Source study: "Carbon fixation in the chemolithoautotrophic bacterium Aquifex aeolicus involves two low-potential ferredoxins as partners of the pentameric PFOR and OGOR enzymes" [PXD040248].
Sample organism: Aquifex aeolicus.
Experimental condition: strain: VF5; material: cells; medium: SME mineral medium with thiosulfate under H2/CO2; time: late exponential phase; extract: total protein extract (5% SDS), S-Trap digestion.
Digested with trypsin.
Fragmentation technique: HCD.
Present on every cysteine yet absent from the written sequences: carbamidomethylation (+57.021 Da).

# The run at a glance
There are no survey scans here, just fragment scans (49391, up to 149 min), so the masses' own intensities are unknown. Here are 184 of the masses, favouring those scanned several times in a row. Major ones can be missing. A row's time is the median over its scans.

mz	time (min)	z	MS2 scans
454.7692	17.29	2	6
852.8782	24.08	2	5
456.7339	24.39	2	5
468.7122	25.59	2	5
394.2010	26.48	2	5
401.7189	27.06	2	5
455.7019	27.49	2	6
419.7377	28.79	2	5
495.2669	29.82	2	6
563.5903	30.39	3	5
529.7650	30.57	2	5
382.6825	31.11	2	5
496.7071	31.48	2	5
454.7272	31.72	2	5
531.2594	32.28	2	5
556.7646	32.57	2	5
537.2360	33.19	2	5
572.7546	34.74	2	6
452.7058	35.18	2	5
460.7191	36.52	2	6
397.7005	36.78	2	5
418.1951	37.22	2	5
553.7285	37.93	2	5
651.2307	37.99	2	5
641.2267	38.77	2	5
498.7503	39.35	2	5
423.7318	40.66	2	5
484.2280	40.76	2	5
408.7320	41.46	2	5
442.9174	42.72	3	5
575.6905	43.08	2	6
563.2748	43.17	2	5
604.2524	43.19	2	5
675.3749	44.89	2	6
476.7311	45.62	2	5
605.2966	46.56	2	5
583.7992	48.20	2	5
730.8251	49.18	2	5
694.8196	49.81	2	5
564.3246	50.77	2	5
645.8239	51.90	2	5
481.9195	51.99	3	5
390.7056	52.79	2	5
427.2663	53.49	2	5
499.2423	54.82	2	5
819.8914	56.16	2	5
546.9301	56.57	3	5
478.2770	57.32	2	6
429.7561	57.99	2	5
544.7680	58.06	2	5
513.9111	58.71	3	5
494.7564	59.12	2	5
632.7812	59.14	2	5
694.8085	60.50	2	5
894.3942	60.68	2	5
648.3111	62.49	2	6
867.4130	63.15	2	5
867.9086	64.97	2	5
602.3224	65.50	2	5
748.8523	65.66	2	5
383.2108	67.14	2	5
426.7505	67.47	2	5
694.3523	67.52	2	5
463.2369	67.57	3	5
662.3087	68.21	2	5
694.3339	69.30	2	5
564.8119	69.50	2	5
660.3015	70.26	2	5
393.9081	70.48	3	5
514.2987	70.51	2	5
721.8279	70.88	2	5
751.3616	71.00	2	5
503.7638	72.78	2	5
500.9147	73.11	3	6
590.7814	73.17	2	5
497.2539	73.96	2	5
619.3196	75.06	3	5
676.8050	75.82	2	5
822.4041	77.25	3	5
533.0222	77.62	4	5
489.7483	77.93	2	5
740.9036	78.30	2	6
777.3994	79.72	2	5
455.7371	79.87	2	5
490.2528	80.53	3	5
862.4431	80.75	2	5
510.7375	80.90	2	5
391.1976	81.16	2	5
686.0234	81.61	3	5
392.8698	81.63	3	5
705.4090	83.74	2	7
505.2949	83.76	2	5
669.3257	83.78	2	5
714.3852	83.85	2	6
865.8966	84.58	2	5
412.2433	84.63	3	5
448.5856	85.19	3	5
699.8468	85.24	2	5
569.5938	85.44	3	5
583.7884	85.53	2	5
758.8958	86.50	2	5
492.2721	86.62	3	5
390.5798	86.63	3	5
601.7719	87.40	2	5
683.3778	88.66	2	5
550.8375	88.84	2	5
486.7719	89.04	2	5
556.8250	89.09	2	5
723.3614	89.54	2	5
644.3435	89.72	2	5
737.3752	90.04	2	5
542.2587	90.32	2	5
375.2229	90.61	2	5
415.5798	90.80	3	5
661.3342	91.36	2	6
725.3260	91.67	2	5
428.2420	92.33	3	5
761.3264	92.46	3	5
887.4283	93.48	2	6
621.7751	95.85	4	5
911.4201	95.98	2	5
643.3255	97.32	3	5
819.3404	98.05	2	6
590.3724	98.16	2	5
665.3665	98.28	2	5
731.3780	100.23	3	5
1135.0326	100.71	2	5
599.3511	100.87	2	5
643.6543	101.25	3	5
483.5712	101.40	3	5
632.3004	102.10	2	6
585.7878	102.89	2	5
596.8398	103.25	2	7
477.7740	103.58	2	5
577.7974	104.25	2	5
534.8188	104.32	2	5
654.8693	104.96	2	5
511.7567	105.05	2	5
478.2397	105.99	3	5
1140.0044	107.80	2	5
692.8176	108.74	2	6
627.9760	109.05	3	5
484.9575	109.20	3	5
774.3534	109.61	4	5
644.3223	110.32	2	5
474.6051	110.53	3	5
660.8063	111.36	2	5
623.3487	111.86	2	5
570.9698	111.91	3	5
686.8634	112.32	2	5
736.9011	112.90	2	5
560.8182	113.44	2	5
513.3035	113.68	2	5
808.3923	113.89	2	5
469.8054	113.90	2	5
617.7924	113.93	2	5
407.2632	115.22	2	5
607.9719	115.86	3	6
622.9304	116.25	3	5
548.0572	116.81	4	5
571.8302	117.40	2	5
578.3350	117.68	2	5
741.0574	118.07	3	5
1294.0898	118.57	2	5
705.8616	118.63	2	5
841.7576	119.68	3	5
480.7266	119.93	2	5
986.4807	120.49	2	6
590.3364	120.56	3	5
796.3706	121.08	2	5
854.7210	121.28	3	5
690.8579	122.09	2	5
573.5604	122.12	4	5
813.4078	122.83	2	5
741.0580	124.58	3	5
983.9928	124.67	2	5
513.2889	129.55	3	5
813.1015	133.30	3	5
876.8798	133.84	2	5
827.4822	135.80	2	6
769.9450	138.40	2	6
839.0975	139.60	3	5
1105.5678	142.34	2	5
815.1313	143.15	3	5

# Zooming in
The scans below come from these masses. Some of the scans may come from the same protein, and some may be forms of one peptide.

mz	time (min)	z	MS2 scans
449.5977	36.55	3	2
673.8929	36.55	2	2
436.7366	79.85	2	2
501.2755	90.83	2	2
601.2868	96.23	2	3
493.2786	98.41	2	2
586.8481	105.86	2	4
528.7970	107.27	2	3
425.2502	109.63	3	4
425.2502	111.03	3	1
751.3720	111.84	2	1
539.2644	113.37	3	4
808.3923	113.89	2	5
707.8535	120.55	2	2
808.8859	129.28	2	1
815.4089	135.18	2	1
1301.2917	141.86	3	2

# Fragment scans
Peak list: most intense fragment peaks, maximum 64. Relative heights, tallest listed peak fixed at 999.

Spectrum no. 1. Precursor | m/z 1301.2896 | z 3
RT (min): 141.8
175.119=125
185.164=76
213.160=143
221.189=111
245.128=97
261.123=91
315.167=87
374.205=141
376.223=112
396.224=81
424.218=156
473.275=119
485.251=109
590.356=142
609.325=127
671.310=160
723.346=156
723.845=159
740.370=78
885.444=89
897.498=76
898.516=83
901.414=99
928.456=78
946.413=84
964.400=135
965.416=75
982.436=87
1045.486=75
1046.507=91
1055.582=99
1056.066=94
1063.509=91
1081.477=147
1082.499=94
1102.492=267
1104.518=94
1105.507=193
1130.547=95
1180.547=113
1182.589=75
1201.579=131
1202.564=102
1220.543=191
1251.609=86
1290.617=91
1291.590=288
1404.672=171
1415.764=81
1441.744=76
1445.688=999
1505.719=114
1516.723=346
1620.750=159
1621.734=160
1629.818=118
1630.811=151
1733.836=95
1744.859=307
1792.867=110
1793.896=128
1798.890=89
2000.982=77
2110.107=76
Suggested sequence: EGAMEYTTVVVASASDPASLQYLAPFVGCTIGEYFR with an M+2 precursor
Match probability: 90%
Source protein: ATP synthase subunit alpha (atpA, O66907)
Fragment annotation:
- 175.119: y1
- 485.251: y3
- 671.310: y5
- 723.346: y12++
- 723.845: y12++ M+1
- 885.444: y7
- 964.400: b9-H2O
- 982.436: b9
- 1045.486: y8
- 1081.477: b10
- 1102.492: y9
- 1180.547: b11
- 1201.579: y10
- 1202.564: y21++
- 1251.609: b12
- 1445.688: y12
- 1516.723: y13
- 1629.818: y14
- 1630.811: y14 M+1
- 1792.867: y15

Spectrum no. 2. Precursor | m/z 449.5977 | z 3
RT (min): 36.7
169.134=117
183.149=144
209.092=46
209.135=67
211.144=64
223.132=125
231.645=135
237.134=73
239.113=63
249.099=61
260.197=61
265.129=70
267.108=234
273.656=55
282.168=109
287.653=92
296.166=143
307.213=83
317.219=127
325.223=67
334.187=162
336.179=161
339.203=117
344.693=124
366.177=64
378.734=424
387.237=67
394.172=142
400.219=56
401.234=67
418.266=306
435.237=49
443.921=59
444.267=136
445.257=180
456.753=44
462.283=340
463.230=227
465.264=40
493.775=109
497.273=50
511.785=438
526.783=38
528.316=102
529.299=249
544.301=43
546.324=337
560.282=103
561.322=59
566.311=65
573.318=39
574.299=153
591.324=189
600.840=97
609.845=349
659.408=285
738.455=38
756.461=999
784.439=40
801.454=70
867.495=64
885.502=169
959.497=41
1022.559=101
Suggested sequence: KPVHEPLQTGIK
Match probability: 99%
Source protein: ATP synthase subunit alpha (atpA, O66907)
Fragment annotation:
- 183.149: int PL-CO
- 211.144: int PL
- 223.132: b4-NH3++
- 231.645: b4++
- 237.134: int VH
- 239.113: int HE-CO
- 249.099: int HE-H2O
- 260.197: y2
- 267.108: int HE
- 287.653: b5-NH3++
- 296.166: b5++
- 307.213: b3-H2O
- 317.219: y3
- 325.223: b3
- 334.187: int PVH
- 336.179: b6-NH3++
- 339.203: int PLQ
- 344.693: b6++
- 366.177: int VHE
- 378.734: y7++
- 400.219: int LQTG
- 401.234: b7++
- 418.266: y4
- 443.921: parent-NH3+++
- 444.267: b4-H2O
- 445.257: b4-NH3
- 456.753: b8-NH3++
- 462.283: b4
- 463.230: int PVHE
- 465.264: b8++
- 497.273: int PLQTG
- 511.785: y9++
- 528.316: y5-H2O
- 529.299: y5-NH3
- 544.301: b10++
- 546.324: y5
- 560.282: int PVHEP
- 561.322: y10++
- 573.318: b5-H2O
- 574.299: b5-NH3
- 591.324: b5
- 600.840: b11++
- 609.845: y11++
- 659.408: y6
- 738.455: y7-H2O
- 756.461: y7
- 784.439: b7-NH3
- 801.454: b7
- 867.495: y8-H2O
- 885.502: y8
- 1022.559: y9

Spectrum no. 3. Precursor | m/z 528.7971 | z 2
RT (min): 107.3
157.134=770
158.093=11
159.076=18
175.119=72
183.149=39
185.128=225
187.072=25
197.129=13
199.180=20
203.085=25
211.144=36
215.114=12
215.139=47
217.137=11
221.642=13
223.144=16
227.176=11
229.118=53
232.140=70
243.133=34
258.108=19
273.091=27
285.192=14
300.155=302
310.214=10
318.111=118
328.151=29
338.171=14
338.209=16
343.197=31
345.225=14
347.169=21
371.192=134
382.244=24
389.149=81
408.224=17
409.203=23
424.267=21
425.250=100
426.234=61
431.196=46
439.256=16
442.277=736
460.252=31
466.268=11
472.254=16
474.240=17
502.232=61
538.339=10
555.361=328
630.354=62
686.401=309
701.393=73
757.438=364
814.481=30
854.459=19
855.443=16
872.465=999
Suggested sequence: AIDAMIPIGR
Match probability: 99%
Source protein: ATP synthase subunit alpha (atpA, O66907)
Fragment annotation:
- 157.134: a2
- 158.093: y1-NH3
- 159.076: int DA-CO
- 175.119: y1
- 183.149: int IP-CO
- 185.128: b2
- 187.072: int DA
- 203.085: int AM
- 211.144: int IP
- 215.114: y2-NH3
- 229.118: int ID
- 232.140: y2
- 300.155: b3
- 318.111: int DAM
- 343.197: a4
- 345.225: y3
- 371.192: b4
- 424.267: y4-H2O
- 425.250: y4-NH3
- 431.196: int IDAM
- 442.277: y4
- 474.240: a5
- 502.232: b5
- 538.339: y5-NH3
- 555.361: y5
- 686.401: y6
- 757.438: y7
- 854.459: y8-H2O
- 855.443: y8-NH3
- 872.465: y8

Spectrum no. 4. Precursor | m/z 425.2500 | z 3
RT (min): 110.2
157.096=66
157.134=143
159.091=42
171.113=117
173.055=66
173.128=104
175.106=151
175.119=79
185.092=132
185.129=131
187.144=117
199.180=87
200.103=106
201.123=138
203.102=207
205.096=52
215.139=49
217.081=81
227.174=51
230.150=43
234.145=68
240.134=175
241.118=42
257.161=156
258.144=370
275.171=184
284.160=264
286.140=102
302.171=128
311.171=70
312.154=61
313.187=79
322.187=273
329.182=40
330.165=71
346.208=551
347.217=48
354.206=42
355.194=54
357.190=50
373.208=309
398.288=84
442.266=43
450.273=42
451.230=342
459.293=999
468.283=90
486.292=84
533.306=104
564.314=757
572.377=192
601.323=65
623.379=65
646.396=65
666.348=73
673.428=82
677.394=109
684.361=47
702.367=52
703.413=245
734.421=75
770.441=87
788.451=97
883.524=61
Suggested sequence: TTVAIDTILAQK
Match probability: 99%
Source protein: ATP synthase subunit alpha (atpA, O66907)
Fragment annotation:
- 157.134: int AI-CO
- 171.113: int VA
- 173.128: int TV-CO
- 175.106: a2
- 185.092: b2-H2O
- 185.129: int AI
- 187.144: int TI-CO
- 199.180: int IL-CO
- 200.103: int AQ
- 201.123: int TV
- 203.102: b2
- 215.139: int TI
- 217.081: int DT
- 227.174: int IL
- 230.150: y4++
- 257.161: y2-H2O
- 258.144: y2-NH3
- 275.171: y2
- 284.160: b3-H2O
- 302.171: b3
- 312.154: int IDT-H2O
- 313.187: int LAQ
- 329.182: y3-NH3
- 330.165: int IDT
- 346.208: y3
- 355.194: b4-H2O
- 373.208: b4
- 442.266: y4-NH3
- 459.293: y4
- 468.283: b5-H2O
- 486.292: b5
- 572.377: y5
- 601.323: b6
- 673.428: y6
- 684.361: b7-H2O
- 702.367: b7
- 770.441: y7-H2O
- 788.451: y7
- 883.524: y8-H2O

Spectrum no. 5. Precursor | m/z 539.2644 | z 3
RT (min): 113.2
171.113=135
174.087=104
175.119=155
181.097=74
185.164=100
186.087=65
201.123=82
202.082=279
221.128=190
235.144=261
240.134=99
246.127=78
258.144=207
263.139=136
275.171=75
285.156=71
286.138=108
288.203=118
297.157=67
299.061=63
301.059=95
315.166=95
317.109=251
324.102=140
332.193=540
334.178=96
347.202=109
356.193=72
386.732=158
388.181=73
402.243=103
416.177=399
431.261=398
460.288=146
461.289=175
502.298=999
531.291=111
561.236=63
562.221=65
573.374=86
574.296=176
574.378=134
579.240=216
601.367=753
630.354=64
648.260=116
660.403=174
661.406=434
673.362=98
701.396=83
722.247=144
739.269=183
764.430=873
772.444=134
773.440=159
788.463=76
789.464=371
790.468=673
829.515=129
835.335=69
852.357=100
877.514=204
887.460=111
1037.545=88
Suggested sequence: NSDVYCIYVAVGQK
Match probability: 99%
Source protein: ATP synthase subunit alpha (atpA, O66907)
Fragment annotation:
- 171.113: int VA
- 174.087: a2
- 186.087: int GQ
- 202.082: b2
- 235.144: int VY-CO
- 258.144: y2-NH3
- 263.139: int VY
- 275.171: y2
- 285.156: int VGQ
- 315.166: y3-NH3
- 317.109: b3
- 324.102: int YC
- 332.193: y3
- 334.178: int YVA
- 356.193: int AVGQ
- 388.181: a4
- 416.177: b4
- 431.261: y4
- 502.298: y5
- 561.236: b5-H2O
- 579.240: b5
- 601.367: y6
- 722.247: b6-NH3
- 739.269: b6
- 764.430: y7
- 835.335: b7-NH3
- 852.357: b7
- 877.514: y8
- 1037.545: y9

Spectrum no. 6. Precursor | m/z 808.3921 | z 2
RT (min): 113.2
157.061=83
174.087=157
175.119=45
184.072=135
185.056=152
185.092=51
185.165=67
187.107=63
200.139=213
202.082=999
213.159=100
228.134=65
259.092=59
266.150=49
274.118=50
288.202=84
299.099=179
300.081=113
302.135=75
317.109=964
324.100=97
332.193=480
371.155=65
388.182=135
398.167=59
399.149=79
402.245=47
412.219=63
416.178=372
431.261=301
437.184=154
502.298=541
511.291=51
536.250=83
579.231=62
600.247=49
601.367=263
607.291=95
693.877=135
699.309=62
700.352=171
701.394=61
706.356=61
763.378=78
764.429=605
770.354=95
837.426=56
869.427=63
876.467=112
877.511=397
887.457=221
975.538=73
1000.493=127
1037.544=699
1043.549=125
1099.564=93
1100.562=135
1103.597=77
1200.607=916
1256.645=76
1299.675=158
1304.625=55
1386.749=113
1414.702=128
Same neutral mass as scan 5, at another charge and at about the same time. Shared peaks include that scan's b4, y3, y4, y5, y6, y7, y8 and y9.
Suggested sequence: NSDVYCIYVAVGQK
Match probability: 99%
Source protein: ATP synthase subunit alpha (atpA, O66907)
Fragment annotation:
- 174.087: a2
- 184.072: b2-H2O
- 185.056: b2-NH3
- 202.082: b2
- 228.134: int AVG
- 299.099: b3-H2O
- 300.081: b3-NH3
- 302.135: int SDV
- 317.109: b3
- 324.100: int YC
- 332.193: y3
- 388.182: a4
- 398.167: b4-H2O
- 399.149: b4-NH3
- 416.178: b4
- 431.261: y4
- 437.184: int YCI
- 502.298: y5
- 536.250: int VYCI
- 600.247: int YCIY
- 601.367: y6
- 764.429: y7
- 877.511: y8
- 1037.544: y9
- 1200.607: y10
- 1299.675: y11
- 1414.702: y12

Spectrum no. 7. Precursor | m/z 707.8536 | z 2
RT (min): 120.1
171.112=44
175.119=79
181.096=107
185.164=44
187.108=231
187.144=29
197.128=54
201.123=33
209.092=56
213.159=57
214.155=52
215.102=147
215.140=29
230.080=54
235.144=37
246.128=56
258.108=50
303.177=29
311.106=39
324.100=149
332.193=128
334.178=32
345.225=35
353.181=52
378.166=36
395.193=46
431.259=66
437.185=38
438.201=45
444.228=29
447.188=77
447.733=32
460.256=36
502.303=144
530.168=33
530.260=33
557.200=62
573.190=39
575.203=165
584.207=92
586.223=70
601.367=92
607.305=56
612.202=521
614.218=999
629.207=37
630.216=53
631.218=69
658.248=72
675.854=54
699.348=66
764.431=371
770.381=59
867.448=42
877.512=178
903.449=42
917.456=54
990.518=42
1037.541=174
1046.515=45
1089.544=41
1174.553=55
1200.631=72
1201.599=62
Against scan 6, this peptide measures about 201.08 Da lighter. The peaks in common include that scan's y3, y4, y5, y6, y7, y8 and y9. Moved by the same mass: scan 6's b4 to 215.102 (b2 here).
Suggested sequence: DVYCIYVAVGQK
Match probability: 99%
Source protein: ATP synthase subunit alpha (atpA, O66907)
Fragment annotation:
- 187.108: a2
- 215.102: b2
- 332.193: y3
- 334.178: int YVA
- 378.166: b3
- 431.259: y4
- 437.185: int YCI
- 502.303: y5
- 601.367: y6
- 699.348: parent-NH3++
- 764.431: y7
- 877.512: y8
- 1037.541: y9

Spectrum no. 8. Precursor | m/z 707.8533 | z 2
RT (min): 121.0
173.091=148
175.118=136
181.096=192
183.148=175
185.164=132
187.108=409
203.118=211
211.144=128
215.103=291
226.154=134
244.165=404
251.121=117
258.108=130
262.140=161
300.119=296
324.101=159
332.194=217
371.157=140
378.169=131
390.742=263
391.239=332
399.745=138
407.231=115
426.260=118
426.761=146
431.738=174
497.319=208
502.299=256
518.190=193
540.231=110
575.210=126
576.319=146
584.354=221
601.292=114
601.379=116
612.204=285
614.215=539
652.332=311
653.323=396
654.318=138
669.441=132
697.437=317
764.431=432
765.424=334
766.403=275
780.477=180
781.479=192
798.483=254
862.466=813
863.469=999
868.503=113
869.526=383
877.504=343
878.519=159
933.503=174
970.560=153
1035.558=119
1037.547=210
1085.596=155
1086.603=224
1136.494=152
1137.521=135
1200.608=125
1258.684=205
Same precursor as scan 7. Shared peaks include that scan's b2, b3, y3, y5, y7 and y9.
Suggested sequence: DVYCIYVAVGQK
Match probability: 80%
Source protein: ATP synthase subunit alpha (atpA, O66907), if the peptide is right
Fragment annotation:
- 187.108: a2
- 215.103: b2
- 332.194: y3
- 378.169: b3
- 502.299: y5
- 764.431: y7
- 1037.547: y9
- 1200.608: y10

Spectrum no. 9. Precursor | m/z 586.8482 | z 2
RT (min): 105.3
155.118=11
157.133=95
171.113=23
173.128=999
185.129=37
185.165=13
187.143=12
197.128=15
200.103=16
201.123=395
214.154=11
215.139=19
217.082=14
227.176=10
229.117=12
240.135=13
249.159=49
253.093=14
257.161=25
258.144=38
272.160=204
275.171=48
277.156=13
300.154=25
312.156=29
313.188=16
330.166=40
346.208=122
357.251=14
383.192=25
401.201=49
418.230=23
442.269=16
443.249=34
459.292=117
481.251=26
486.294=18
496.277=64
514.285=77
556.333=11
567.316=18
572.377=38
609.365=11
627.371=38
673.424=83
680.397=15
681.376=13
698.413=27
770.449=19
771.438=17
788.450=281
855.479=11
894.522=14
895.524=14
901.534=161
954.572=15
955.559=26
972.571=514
Against scan 4, the neutral mass is about 101.05 Da lighter. The peaks in common include that scan's y2, y3, y4, y5, y6 and y7. Moved by the same mass: that scan's b3 to 201.123 (b2 here), b4 to 272.160 (b3 here).
Suggested sequence: TVAIDTILAQK
Match probability: 99%
Source protein: ATP synthase subunit alpha (atpA, O66907)
Fragment annotation:
- 157.133: int AI-CO
- 171.113: int VA
- 173.128: a2
- 185.129: int AI
- 187.143: int TI-CO
- 197.128: int TI-H2O
- 200.103: int AQ
- 201.123: b2
- 215.139: int TI
- 217.082: int DT
- 227.176: int IL
- 229.117: int ID
- 257.161: y2-H2O
- 258.144: y2-NH3
- 272.160: b3
- 275.171: y2
- 300.154: int AID
- 312.156: int IDT-H2O
- 313.188: int LAQ
- 330.166: int IDT
- 346.208: y3
- 401.201: int AIDT
- 442.269: y4-NH3
- 443.249: int IDTI
- 459.292: y4
- 572.377: y5
- 673.424: y6
- 788.450: y7
- 901.534: y8
- 972.571: y9

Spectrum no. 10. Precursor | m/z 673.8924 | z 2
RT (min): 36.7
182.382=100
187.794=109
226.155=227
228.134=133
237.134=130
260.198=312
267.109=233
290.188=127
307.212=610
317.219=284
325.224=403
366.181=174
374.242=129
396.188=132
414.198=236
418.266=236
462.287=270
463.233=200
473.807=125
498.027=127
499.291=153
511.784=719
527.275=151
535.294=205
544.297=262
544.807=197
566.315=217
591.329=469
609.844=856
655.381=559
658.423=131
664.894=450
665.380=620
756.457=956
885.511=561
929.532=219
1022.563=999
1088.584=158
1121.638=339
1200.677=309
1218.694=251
Same neutral mass as scan 2, in a different charge state and at about the same time. Recurring here: scan 2's y2, y3, y4, y7, y8, y9, y9++ and y11++.
Suggested sequence: KPVHEPLQTGIK
Match probability: 99%
Source protein: ATP synthase subunit alpha (atpA, O66907)
Fragment annotation:
- 226.155: b2
- 237.134: int VH
- 260.198: y2
- 267.109: int HE
- 307.212: b3-H2O
- 317.219: y3
- 325.224: b3
- 366.181: int VHE
- 418.266: y4
- 462.287: b4
- 463.233: int PVHE
- 511.784: y9++
- 535.294: b10-H2O++
- 544.297: b10++
- 591.329: b5
- 609.844: y11++
- 664.894: parent-H2O++
- 665.380: parent-NH3++
- 756.457: y7
- 885.511: y8
- 929.532: b8
- 1022.563: y9
- 1121.638: y10
- 1200.677: b11
- 1218.694: y11

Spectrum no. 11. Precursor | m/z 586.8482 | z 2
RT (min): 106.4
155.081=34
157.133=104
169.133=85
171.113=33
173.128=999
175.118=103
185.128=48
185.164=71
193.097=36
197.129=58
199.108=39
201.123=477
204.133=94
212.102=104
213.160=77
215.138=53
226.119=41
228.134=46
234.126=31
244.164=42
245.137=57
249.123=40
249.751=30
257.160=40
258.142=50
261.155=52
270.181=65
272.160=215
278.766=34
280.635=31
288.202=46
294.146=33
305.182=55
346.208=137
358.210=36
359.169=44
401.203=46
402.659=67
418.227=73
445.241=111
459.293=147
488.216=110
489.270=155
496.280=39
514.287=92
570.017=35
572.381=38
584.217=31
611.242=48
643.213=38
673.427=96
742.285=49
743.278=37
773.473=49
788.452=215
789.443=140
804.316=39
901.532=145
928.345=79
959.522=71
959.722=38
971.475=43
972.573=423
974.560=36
Same precursor as scan 9. The peaks in common include that scan's b3, y3, y4, y5, y6, y7, y8 and y9.
Suggested sequence: TVAIDTILAQK
Match probability: 99%
Source protein: ATP synthase subunit alpha (atpA, O66907)
Fragment annotation:
- 157.133: int AI-CO
- 171.113: int VA
- 173.128: a2
- 185.128: int AI
- 197.129: int TI-H2O
- 201.123: b2
- 215.138: int TI
- 244.164: a3
- 257.160: y2-H2O
- 258.142: y2-NH3
- 272.160: b3
- 346.208: y3
- 401.203: int AIDT
- 459.293: y4
- 572.381: y5
- 673.427: y6
- 788.452: y7
- 901.532: y8
- 972.573: y9

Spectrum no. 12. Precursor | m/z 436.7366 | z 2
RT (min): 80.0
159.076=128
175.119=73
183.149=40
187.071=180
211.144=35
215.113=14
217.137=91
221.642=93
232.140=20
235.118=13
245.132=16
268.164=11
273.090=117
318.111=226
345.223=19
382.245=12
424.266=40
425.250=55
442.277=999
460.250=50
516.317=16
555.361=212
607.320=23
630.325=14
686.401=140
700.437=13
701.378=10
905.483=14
Against scan 3, the neutral mass is about 184.12 Da lighter. The peaks in common include scan 3's y1, y2, y3, y4, y5 and y6. Moved by the same mass: that scan's b4 to 187.071 (b2 here), b5 to 318.111 (b3 here).
Suggested sequence: DAMIPIGR
Match probability: 99%
Source protein: ATP synthase subunit alpha (atpA, O66907)
Fragment annotation:
- 159.076: a2
- 175.119: y1
- 183.149: int IP-CO
- 187.071: b2
- 211.144: int IP
- 215.113: y2-NH3
- 217.137: int MI-CO
- 221.642: y4++
- 232.140: y2
- 245.132: int MI
- 268.164: int PIG
- 318.111: b3
- 345.223: y3
- 424.266: y4-H2O
- 425.250: y4-NH3
- 442.277: y4
- 555.361: y5
- 686.401: y6

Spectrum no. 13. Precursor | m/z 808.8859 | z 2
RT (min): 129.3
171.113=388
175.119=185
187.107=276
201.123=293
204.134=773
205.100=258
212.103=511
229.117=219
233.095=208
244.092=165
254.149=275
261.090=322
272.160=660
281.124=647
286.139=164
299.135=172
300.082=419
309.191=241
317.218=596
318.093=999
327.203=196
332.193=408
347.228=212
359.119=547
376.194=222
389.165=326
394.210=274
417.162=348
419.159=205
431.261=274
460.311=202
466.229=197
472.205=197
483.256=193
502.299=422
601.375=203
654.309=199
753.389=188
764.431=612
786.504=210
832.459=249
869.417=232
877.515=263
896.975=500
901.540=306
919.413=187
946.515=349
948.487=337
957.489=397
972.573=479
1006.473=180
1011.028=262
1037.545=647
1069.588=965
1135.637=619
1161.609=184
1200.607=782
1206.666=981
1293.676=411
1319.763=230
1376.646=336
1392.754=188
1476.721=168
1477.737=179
Relative to scan 5, this peptide measures about 0.99 Da heavier. The peaks in common include scan 5's y3, y4, y5, y7, y8 and y9. Moved by the same mass: that scan's b3 to 318.093, b4 to 417.162.
Suggested sequence: N(deam)SDVYCIYVAVGQK
Match probability: 98%
Source protein: ATP synthase subunit alpha (atpA, O66907)
Fragment annotation:
- 300.082: b3-H2O
- 318.093: b3
- 327.203: int VAVG
- 332.193: y3
- 389.165: a4
- 417.162: b4
- 431.261: y4
- 502.299: y5
- 764.431: y7
- 877.515: y8
- 1037.545: y9
- 1200.607: y10

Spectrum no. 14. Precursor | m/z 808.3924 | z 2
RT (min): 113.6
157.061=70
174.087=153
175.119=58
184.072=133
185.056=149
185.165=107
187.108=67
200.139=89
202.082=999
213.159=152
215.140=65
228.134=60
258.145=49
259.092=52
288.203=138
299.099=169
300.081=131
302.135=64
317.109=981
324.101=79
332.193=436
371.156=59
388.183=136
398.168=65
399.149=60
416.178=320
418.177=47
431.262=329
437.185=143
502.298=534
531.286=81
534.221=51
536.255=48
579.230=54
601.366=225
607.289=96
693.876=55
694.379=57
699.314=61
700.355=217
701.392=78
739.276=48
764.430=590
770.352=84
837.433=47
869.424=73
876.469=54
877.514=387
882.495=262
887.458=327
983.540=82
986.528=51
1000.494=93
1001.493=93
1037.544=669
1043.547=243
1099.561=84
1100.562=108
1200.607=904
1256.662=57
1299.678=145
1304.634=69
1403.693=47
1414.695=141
Same precursor as scan 6 and at about the same time. The peaks in common include scan 6's y5, y6, y7, y8, y9, y10, y11 and y12.
Suggested sequence: NSDVYCIYVAVGQK
Match probability: 99%
Source protein: ATP synthase subunit alpha (atpA, O66907)
Fragment annotation:
- 174.087: a2
- 184.072: b2-H2O
- 185.056: b2-NH3
- 202.082: b2
- 228.134: int AVG
- 258.145: y2-NH3
- 299.099: b3-H2O
- 300.081: b3-NH3
- 302.135: int SDV
- 317.109: b3
- 324.101: int YC
- 332.193: y3
- 388.183: a4
- 398.168: b4-H2O
- 399.149: b4-NH3
- 416.178: b4
- 431.262: y4
- 437.185: int YCI
- 502.298: y5
- 536.255: int VYCI
- 601.366: y6
- 739.276: b6
- 764.430: y7
- 877.514: y8
- 1037.544: y9
- 1200.607: y10
- 1299.678: y11
- 1414.695: y12

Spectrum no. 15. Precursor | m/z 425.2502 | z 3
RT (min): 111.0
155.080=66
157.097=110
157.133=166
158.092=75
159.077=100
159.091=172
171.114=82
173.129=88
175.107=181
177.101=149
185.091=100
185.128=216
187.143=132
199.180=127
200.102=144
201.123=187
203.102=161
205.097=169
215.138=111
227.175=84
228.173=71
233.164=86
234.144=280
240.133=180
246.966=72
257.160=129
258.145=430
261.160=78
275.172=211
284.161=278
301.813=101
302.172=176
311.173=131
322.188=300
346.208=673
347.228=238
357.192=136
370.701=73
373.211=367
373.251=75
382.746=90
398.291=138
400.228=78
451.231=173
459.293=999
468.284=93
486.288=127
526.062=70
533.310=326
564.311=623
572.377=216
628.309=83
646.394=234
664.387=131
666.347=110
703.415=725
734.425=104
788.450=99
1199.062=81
Same precursor as scan 4. Recurring here: that scan's b3, b4, b5, y2, y3, y4, y5 and y7.
Suggested sequence: TTVAIDTILAQK
Match probability: 99%
Source protein: ATP synthase subunit alpha (atpA, O66907)
Fragment annotation:
- 175.107: a2
- 185.091: b2-H2O
- 203.102: b2
- 257.160: y2-H2O
- 258.145: y2-NH3
- 275.172: y2
- 284.161: b3-H2O
- 302.172: b3
- 346.208: y3
- 373.211: b4
- 459.293: y4
- 468.284: b5-H2O
- 486.288: b5
- 572.377: y5
- 788.450: y7

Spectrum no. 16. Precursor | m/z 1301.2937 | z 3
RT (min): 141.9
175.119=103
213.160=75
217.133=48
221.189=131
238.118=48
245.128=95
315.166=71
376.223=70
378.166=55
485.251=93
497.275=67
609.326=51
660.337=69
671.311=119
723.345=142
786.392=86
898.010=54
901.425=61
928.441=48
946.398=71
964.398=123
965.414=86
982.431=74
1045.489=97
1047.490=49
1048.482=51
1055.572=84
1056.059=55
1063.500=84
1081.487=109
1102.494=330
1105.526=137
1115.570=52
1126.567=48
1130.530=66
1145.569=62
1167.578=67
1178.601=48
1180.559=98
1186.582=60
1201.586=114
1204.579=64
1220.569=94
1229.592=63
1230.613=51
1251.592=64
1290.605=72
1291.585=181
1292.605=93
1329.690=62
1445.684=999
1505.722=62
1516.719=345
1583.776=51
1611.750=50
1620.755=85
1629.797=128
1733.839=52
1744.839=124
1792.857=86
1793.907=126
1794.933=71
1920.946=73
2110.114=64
Suggested sequence: EGAMEYTTVVVASASDPASLQYLAPFVGCTIGEYFR with an M+2 precursor
Match probability: 90%
Source protein: ATP synthase subunit alpha (atpA, O66907)
Fragment annotation:
- 175.119: y1
- 217.133: int PF-CO
- 245.128: int PF
- 485.251: y3
- 497.275: int PASLQ
- 660.337: int PASLQY
- 671.311: y5
- 723.345: y12++
- 964.398: b9-H2O
- 982.431: b9
- 1045.489: y8
- 1081.487: b10
- 1102.494: y9
- 1180.559: b11
- 1201.586: y10
- 1251.592: b12
- 1445.684: y12
- 1516.719: y13
- 1611.750: b16
- 1629.797: y14
- 1792.857: y15
- 1920.946: y16

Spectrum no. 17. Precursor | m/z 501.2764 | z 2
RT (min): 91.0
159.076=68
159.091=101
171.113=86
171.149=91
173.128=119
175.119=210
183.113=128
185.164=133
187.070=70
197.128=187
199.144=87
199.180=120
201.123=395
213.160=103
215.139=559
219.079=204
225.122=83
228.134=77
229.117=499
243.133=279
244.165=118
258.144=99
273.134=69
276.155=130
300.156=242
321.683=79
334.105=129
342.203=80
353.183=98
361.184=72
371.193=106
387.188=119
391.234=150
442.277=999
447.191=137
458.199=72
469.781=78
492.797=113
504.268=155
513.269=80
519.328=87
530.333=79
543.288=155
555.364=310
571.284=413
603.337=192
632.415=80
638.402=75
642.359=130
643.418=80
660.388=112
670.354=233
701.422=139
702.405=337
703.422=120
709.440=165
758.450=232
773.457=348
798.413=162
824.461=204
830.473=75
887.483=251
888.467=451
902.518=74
Against scan 3, this peptide measures about 55.04 Da lighter. The peaks in common include scan 3's y1, y4 and y5. Shifted by that mass: scan 3's b5 to 447.191 (b4 here), y7 to 702.405 (y6 here).
Suggested sequence: IDAM(ox)IPIGR
Match probability: 99%
Source protein: ATP synthase subunit alpha (atpA, O66907)
Fragment annotation:
- 175.119: y1
- 201.123: a2
- 229.117: b2
- 300.156: b3
- 334.105: int DAM(ox)
- 442.277: y4
- 447.191: b4
- 555.364: y5
- 638.402: y6-CH4SO
- 702.405: y6
- 709.440: y7-CH4SO
- 824.461: y8-CH4SO
- 888.467: y8

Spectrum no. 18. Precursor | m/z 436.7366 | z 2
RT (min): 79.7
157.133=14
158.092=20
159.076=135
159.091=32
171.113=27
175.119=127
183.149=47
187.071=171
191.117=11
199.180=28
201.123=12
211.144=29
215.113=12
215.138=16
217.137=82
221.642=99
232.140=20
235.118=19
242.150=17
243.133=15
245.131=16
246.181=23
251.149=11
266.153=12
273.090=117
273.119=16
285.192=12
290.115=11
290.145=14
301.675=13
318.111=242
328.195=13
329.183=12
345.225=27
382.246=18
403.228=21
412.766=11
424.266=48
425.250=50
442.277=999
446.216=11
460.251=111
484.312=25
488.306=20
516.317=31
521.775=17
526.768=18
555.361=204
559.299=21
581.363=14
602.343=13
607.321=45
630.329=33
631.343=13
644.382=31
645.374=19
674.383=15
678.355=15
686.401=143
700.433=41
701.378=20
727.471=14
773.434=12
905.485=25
Same precursor as scan 12 and at about the same time. Shared peaks include scan 12's b3, y1, y2, y3, y4, y4++, y5 and y6.
Suggested sequence: DAMIPIGR
Match probability: 99%
Source protein: ATP synthase subunit alpha (atpA, O66907)
Fragment annotation:
- 158.092: y1-NH3
- 159.076: a2
- 171.113: int IG
- 175.119: y1
- 183.149: int IP-CO
- 187.071: b2
- 211.144: int IP
- 215.113: y2-NH3
- 217.137: int MI-CO
- 221.642: y4++
- 232.140: y2
- 245.131: int MI
- 290.115: a3
- 318.111: b3
- 328.195: y3-NH3
- 345.225: y3
- 424.266: y4-H2O
- 425.250: y4-NH3
- 442.277: y4
- 555.361: y5
- 686.401: y6

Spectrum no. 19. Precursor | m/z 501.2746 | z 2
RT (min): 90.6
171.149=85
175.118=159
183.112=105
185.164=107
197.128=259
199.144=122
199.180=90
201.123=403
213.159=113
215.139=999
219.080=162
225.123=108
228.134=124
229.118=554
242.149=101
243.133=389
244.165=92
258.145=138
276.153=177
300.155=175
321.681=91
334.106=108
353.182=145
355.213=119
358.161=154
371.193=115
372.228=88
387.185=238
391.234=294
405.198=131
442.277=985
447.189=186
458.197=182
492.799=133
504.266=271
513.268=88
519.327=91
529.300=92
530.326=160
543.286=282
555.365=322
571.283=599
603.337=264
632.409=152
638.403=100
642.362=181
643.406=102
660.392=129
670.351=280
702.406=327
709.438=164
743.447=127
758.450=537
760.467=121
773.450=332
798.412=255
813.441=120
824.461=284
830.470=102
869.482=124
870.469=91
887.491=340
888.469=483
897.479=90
The same precursor as scan 17 and at about the same time. Shared peaks include that scan's b2, b3, b4, y1, y4, y5, y6 and y8.
Suggested sequence: IDAM(ox)IPIGR
Match probability: 99%
Source protein: ATP synthase subunit alpha (atpA, O66907)
Fragment annotation:
- 175.118: y1
- 201.123: a2
- 229.118: b2
- 300.155: b3
- 334.106: int DAM(ox)
- 442.277: y4
- 447.189: b4
- 555.365: y5
- 638.403: y6-CH4SO
- 702.406: y6
- 709.438: y7-CH4SO
- 824.461: y8-CH4SO
- 888.469: y8

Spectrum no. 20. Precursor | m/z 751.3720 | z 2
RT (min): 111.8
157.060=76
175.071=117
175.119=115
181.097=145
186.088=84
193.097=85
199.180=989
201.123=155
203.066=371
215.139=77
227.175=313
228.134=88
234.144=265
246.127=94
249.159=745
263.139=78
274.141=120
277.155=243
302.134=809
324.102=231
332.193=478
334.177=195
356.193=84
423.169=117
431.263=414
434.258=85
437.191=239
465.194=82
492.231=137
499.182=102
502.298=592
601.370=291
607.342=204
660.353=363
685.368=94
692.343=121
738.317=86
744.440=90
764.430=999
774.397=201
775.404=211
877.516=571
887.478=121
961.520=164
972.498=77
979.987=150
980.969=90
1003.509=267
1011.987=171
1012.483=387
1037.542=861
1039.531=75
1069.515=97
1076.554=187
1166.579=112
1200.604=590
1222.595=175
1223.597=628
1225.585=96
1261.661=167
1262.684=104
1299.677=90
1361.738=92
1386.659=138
Relative to scan 7, this peptide measures about 87.04 Da heavier. Shared peaks include that scan's y3, y4, y5, y6, y7, y8 and y9. Shifted by that mass: that scan's b2 to 302.134 (b3 here), b3 to 465.194 (b4 here).
Suggested sequence: SDVYCIYVAVGQK
Match probability: 99%
Source protein: ATP synthase subunit alpha (atpA, O66907)
Fragment annotation:
- 175.071: a2
- 186.088: int GQ
- 203.066: b2
- 228.134: int AVG
- 249.159: int IY-CO
- 263.139: int VY
- 274.141: a3
- 277.155: int IY
- 302.134: b3
- 324.102: int YC
- 332.193: y3
- 334.177: int YVA
- 356.193: int AVGQ
- 423.169: int VYC
- 431.263: y4
- 465.194: b4
- 502.298: y5
- 601.370: y6
- 738.317: b6
- 764.430: y7
- 877.516: y8
- 1037.542: y9
- 1200.604: y10
- 1299.677: y11

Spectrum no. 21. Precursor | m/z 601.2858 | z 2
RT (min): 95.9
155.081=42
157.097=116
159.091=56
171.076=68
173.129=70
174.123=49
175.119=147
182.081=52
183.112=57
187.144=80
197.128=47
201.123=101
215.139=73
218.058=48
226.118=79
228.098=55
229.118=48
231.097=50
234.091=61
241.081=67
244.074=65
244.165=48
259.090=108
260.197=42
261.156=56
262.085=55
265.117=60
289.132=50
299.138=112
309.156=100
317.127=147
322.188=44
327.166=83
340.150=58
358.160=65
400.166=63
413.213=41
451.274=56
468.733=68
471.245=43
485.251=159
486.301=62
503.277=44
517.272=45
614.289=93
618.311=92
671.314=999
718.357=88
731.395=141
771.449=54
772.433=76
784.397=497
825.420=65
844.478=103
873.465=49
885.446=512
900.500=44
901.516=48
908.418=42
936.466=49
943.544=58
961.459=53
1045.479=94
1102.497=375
Suggested sequence: VGCTIGEYFR
Match probability: 99%
Source protein: ATP synthase subunit alpha (atpA, O66907)
Fragment annotation:
- 157.097: b2
- 175.119: y1
- 187.144: int TI-CO
- 197.128: int TI-H2O
- 215.139: int TI
- 218.058: int GC
- 234.091: int CT-CO
- 244.074: int CT-H2O
- 262.085: int CT
- 289.132: a3
- 317.127: b3
- 322.188: y2
- 400.166: b4-H2O
- 485.251: y3
- 614.289: y4
- 671.314: y5
- 784.397: y6
- 885.446: y7
- 1045.479: y8
- 1102.497: y9

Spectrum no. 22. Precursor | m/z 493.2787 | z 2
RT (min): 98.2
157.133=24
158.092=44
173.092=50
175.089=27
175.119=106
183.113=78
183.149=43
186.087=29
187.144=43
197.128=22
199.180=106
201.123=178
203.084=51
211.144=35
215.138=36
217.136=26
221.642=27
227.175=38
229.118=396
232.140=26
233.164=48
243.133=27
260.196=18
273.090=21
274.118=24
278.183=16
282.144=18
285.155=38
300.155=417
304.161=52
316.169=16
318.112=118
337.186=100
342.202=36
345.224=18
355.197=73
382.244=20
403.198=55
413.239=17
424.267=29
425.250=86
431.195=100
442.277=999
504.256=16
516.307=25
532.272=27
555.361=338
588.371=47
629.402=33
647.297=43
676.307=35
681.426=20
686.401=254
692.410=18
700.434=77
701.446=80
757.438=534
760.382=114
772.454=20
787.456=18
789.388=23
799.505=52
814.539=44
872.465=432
Relative to scan 19, the neutral mass is about 15.99 Da lighter. The peaks in common include that scan's b2, b3, y1, y4 and y5. Shifted by that mass: that scan's b4 to 431.195, y6 to 686.401, y8 to 872.465.
Suggested sequence: IDAMIPIGR
Match probability: 99%
Source protein: ATP synthase subunit alpha (atpA, O66907)
Fragment annotation:
- 158.092: y1-NH3
- 175.089: int AM-CO
- 175.119: y1
- 183.149: int IP-CO
- 201.123: a2
- 203.084: int AM
- 211.144: int IP
- 221.642: y4++
- 229.118: b2
- 232.140: y2
- 278.183: y5++
- 282.144: b3-H2O
- 300.155: b3
- 316.169: int AMI
- 318.112: int DAM
- 345.224: y3
- 403.198: a4
- 424.267: y4-H2O
- 425.250: y4-NH3
- 431.195: b4
- 442.277: y4
- 555.361: y5
- 686.401: y6
- 757.438: y7
- 872.465: y8

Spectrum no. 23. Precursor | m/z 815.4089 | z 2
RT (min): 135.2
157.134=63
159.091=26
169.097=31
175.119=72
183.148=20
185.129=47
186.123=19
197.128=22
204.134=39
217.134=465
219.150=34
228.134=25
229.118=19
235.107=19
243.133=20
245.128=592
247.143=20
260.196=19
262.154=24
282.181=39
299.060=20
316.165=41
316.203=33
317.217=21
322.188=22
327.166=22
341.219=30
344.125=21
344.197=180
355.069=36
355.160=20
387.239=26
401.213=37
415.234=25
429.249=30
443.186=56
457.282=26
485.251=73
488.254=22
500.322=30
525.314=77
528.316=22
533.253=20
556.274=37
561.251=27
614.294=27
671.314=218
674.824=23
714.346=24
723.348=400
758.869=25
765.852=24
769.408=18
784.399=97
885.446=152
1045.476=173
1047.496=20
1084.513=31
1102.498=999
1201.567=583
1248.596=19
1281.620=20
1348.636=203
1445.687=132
Compared with scan 21, the neutral mass is about 428.25 Da heavier. Recurring here: scan 21's y2, y3, y4, y5, y6, y7, y8 and y9.
Suggested sequence: LAPFVGCTIGEYFR
Match probability: 99%
Source protein: ATP synthase subunit alpha (atpA, O66907)
Fragment annotation:
- 157.134: a2
- 169.097: int AP
- 175.119: y1
- 185.129: b2
- 217.134: int PF-CO
- 219.150: int FV-CO
- 245.128: int PF
- 247.143: int FV
- 282.181: b3
- 316.165: int APF
- 322.188: y2
- 344.197: int PFV
- 415.234: int APFV
- 429.249: b4
- 485.251: y3
- 500.322: a5
- 528.316: b5
- 561.251: int PFVGC
- 614.294: y4
- 671.314: y5
- 674.824: y11++
- 714.346: y12-H2O++
- 723.348: y12++
- 758.869: y13++
- 784.399: y6
- 885.446: y7
- 1045.476: y8
- 1102.498: y9
- 1201.567: y10
- 1348.636: y11
- 1445.687: y12

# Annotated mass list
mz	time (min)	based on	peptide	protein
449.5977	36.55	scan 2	KPVHEPLQTGIK	atpA
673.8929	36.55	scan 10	KPVHEPLQTGIK	atpA
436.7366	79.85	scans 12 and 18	DAMIPIGR	atpA
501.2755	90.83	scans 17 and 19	IDAM(ox)IPIGR	atpA
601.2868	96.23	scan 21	VGCTIGEYFR	atpA
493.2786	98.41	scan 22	IDAMIPIGR	atpA
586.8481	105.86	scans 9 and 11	TVAIDTILAQK	atpA
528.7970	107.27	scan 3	AIDAMIPIGR	atpA
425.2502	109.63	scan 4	TTVAIDTILAQK	atpA
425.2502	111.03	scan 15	TTVAIDTILAQK	atpA
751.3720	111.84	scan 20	SDVYCIYVAVGQK	atpA
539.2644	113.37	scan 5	NSDVYCIYVAVGQK	atpA
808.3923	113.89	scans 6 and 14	NSDVYCIYVAVGQK	atpA
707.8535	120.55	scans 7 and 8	DVYCIYVAVGQK	atpA
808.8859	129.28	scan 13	N(deam)SDVYCIYVAVGQK	atpA
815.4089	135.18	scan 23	LAPFVGCTIGEYFR	atpA
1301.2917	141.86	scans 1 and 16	EGAMEYTTVVVASASDPASLQYLAPFVGCTIGEYFR with an M+2 precursor	atpA

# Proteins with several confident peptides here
- Scans 1, 2, 3, 4, 5, 6, 7, 9, 10, 11, 12, 13, 14, 15, 16, 17, 18, 19, 20, 21, 22 and 23: 12 peptides of ATP synthase subunit alpha (atpA, O66907). These scans cover residues 141-162, 177-202 and 216-251 of its 503 residues. Scan 8 may belong here too.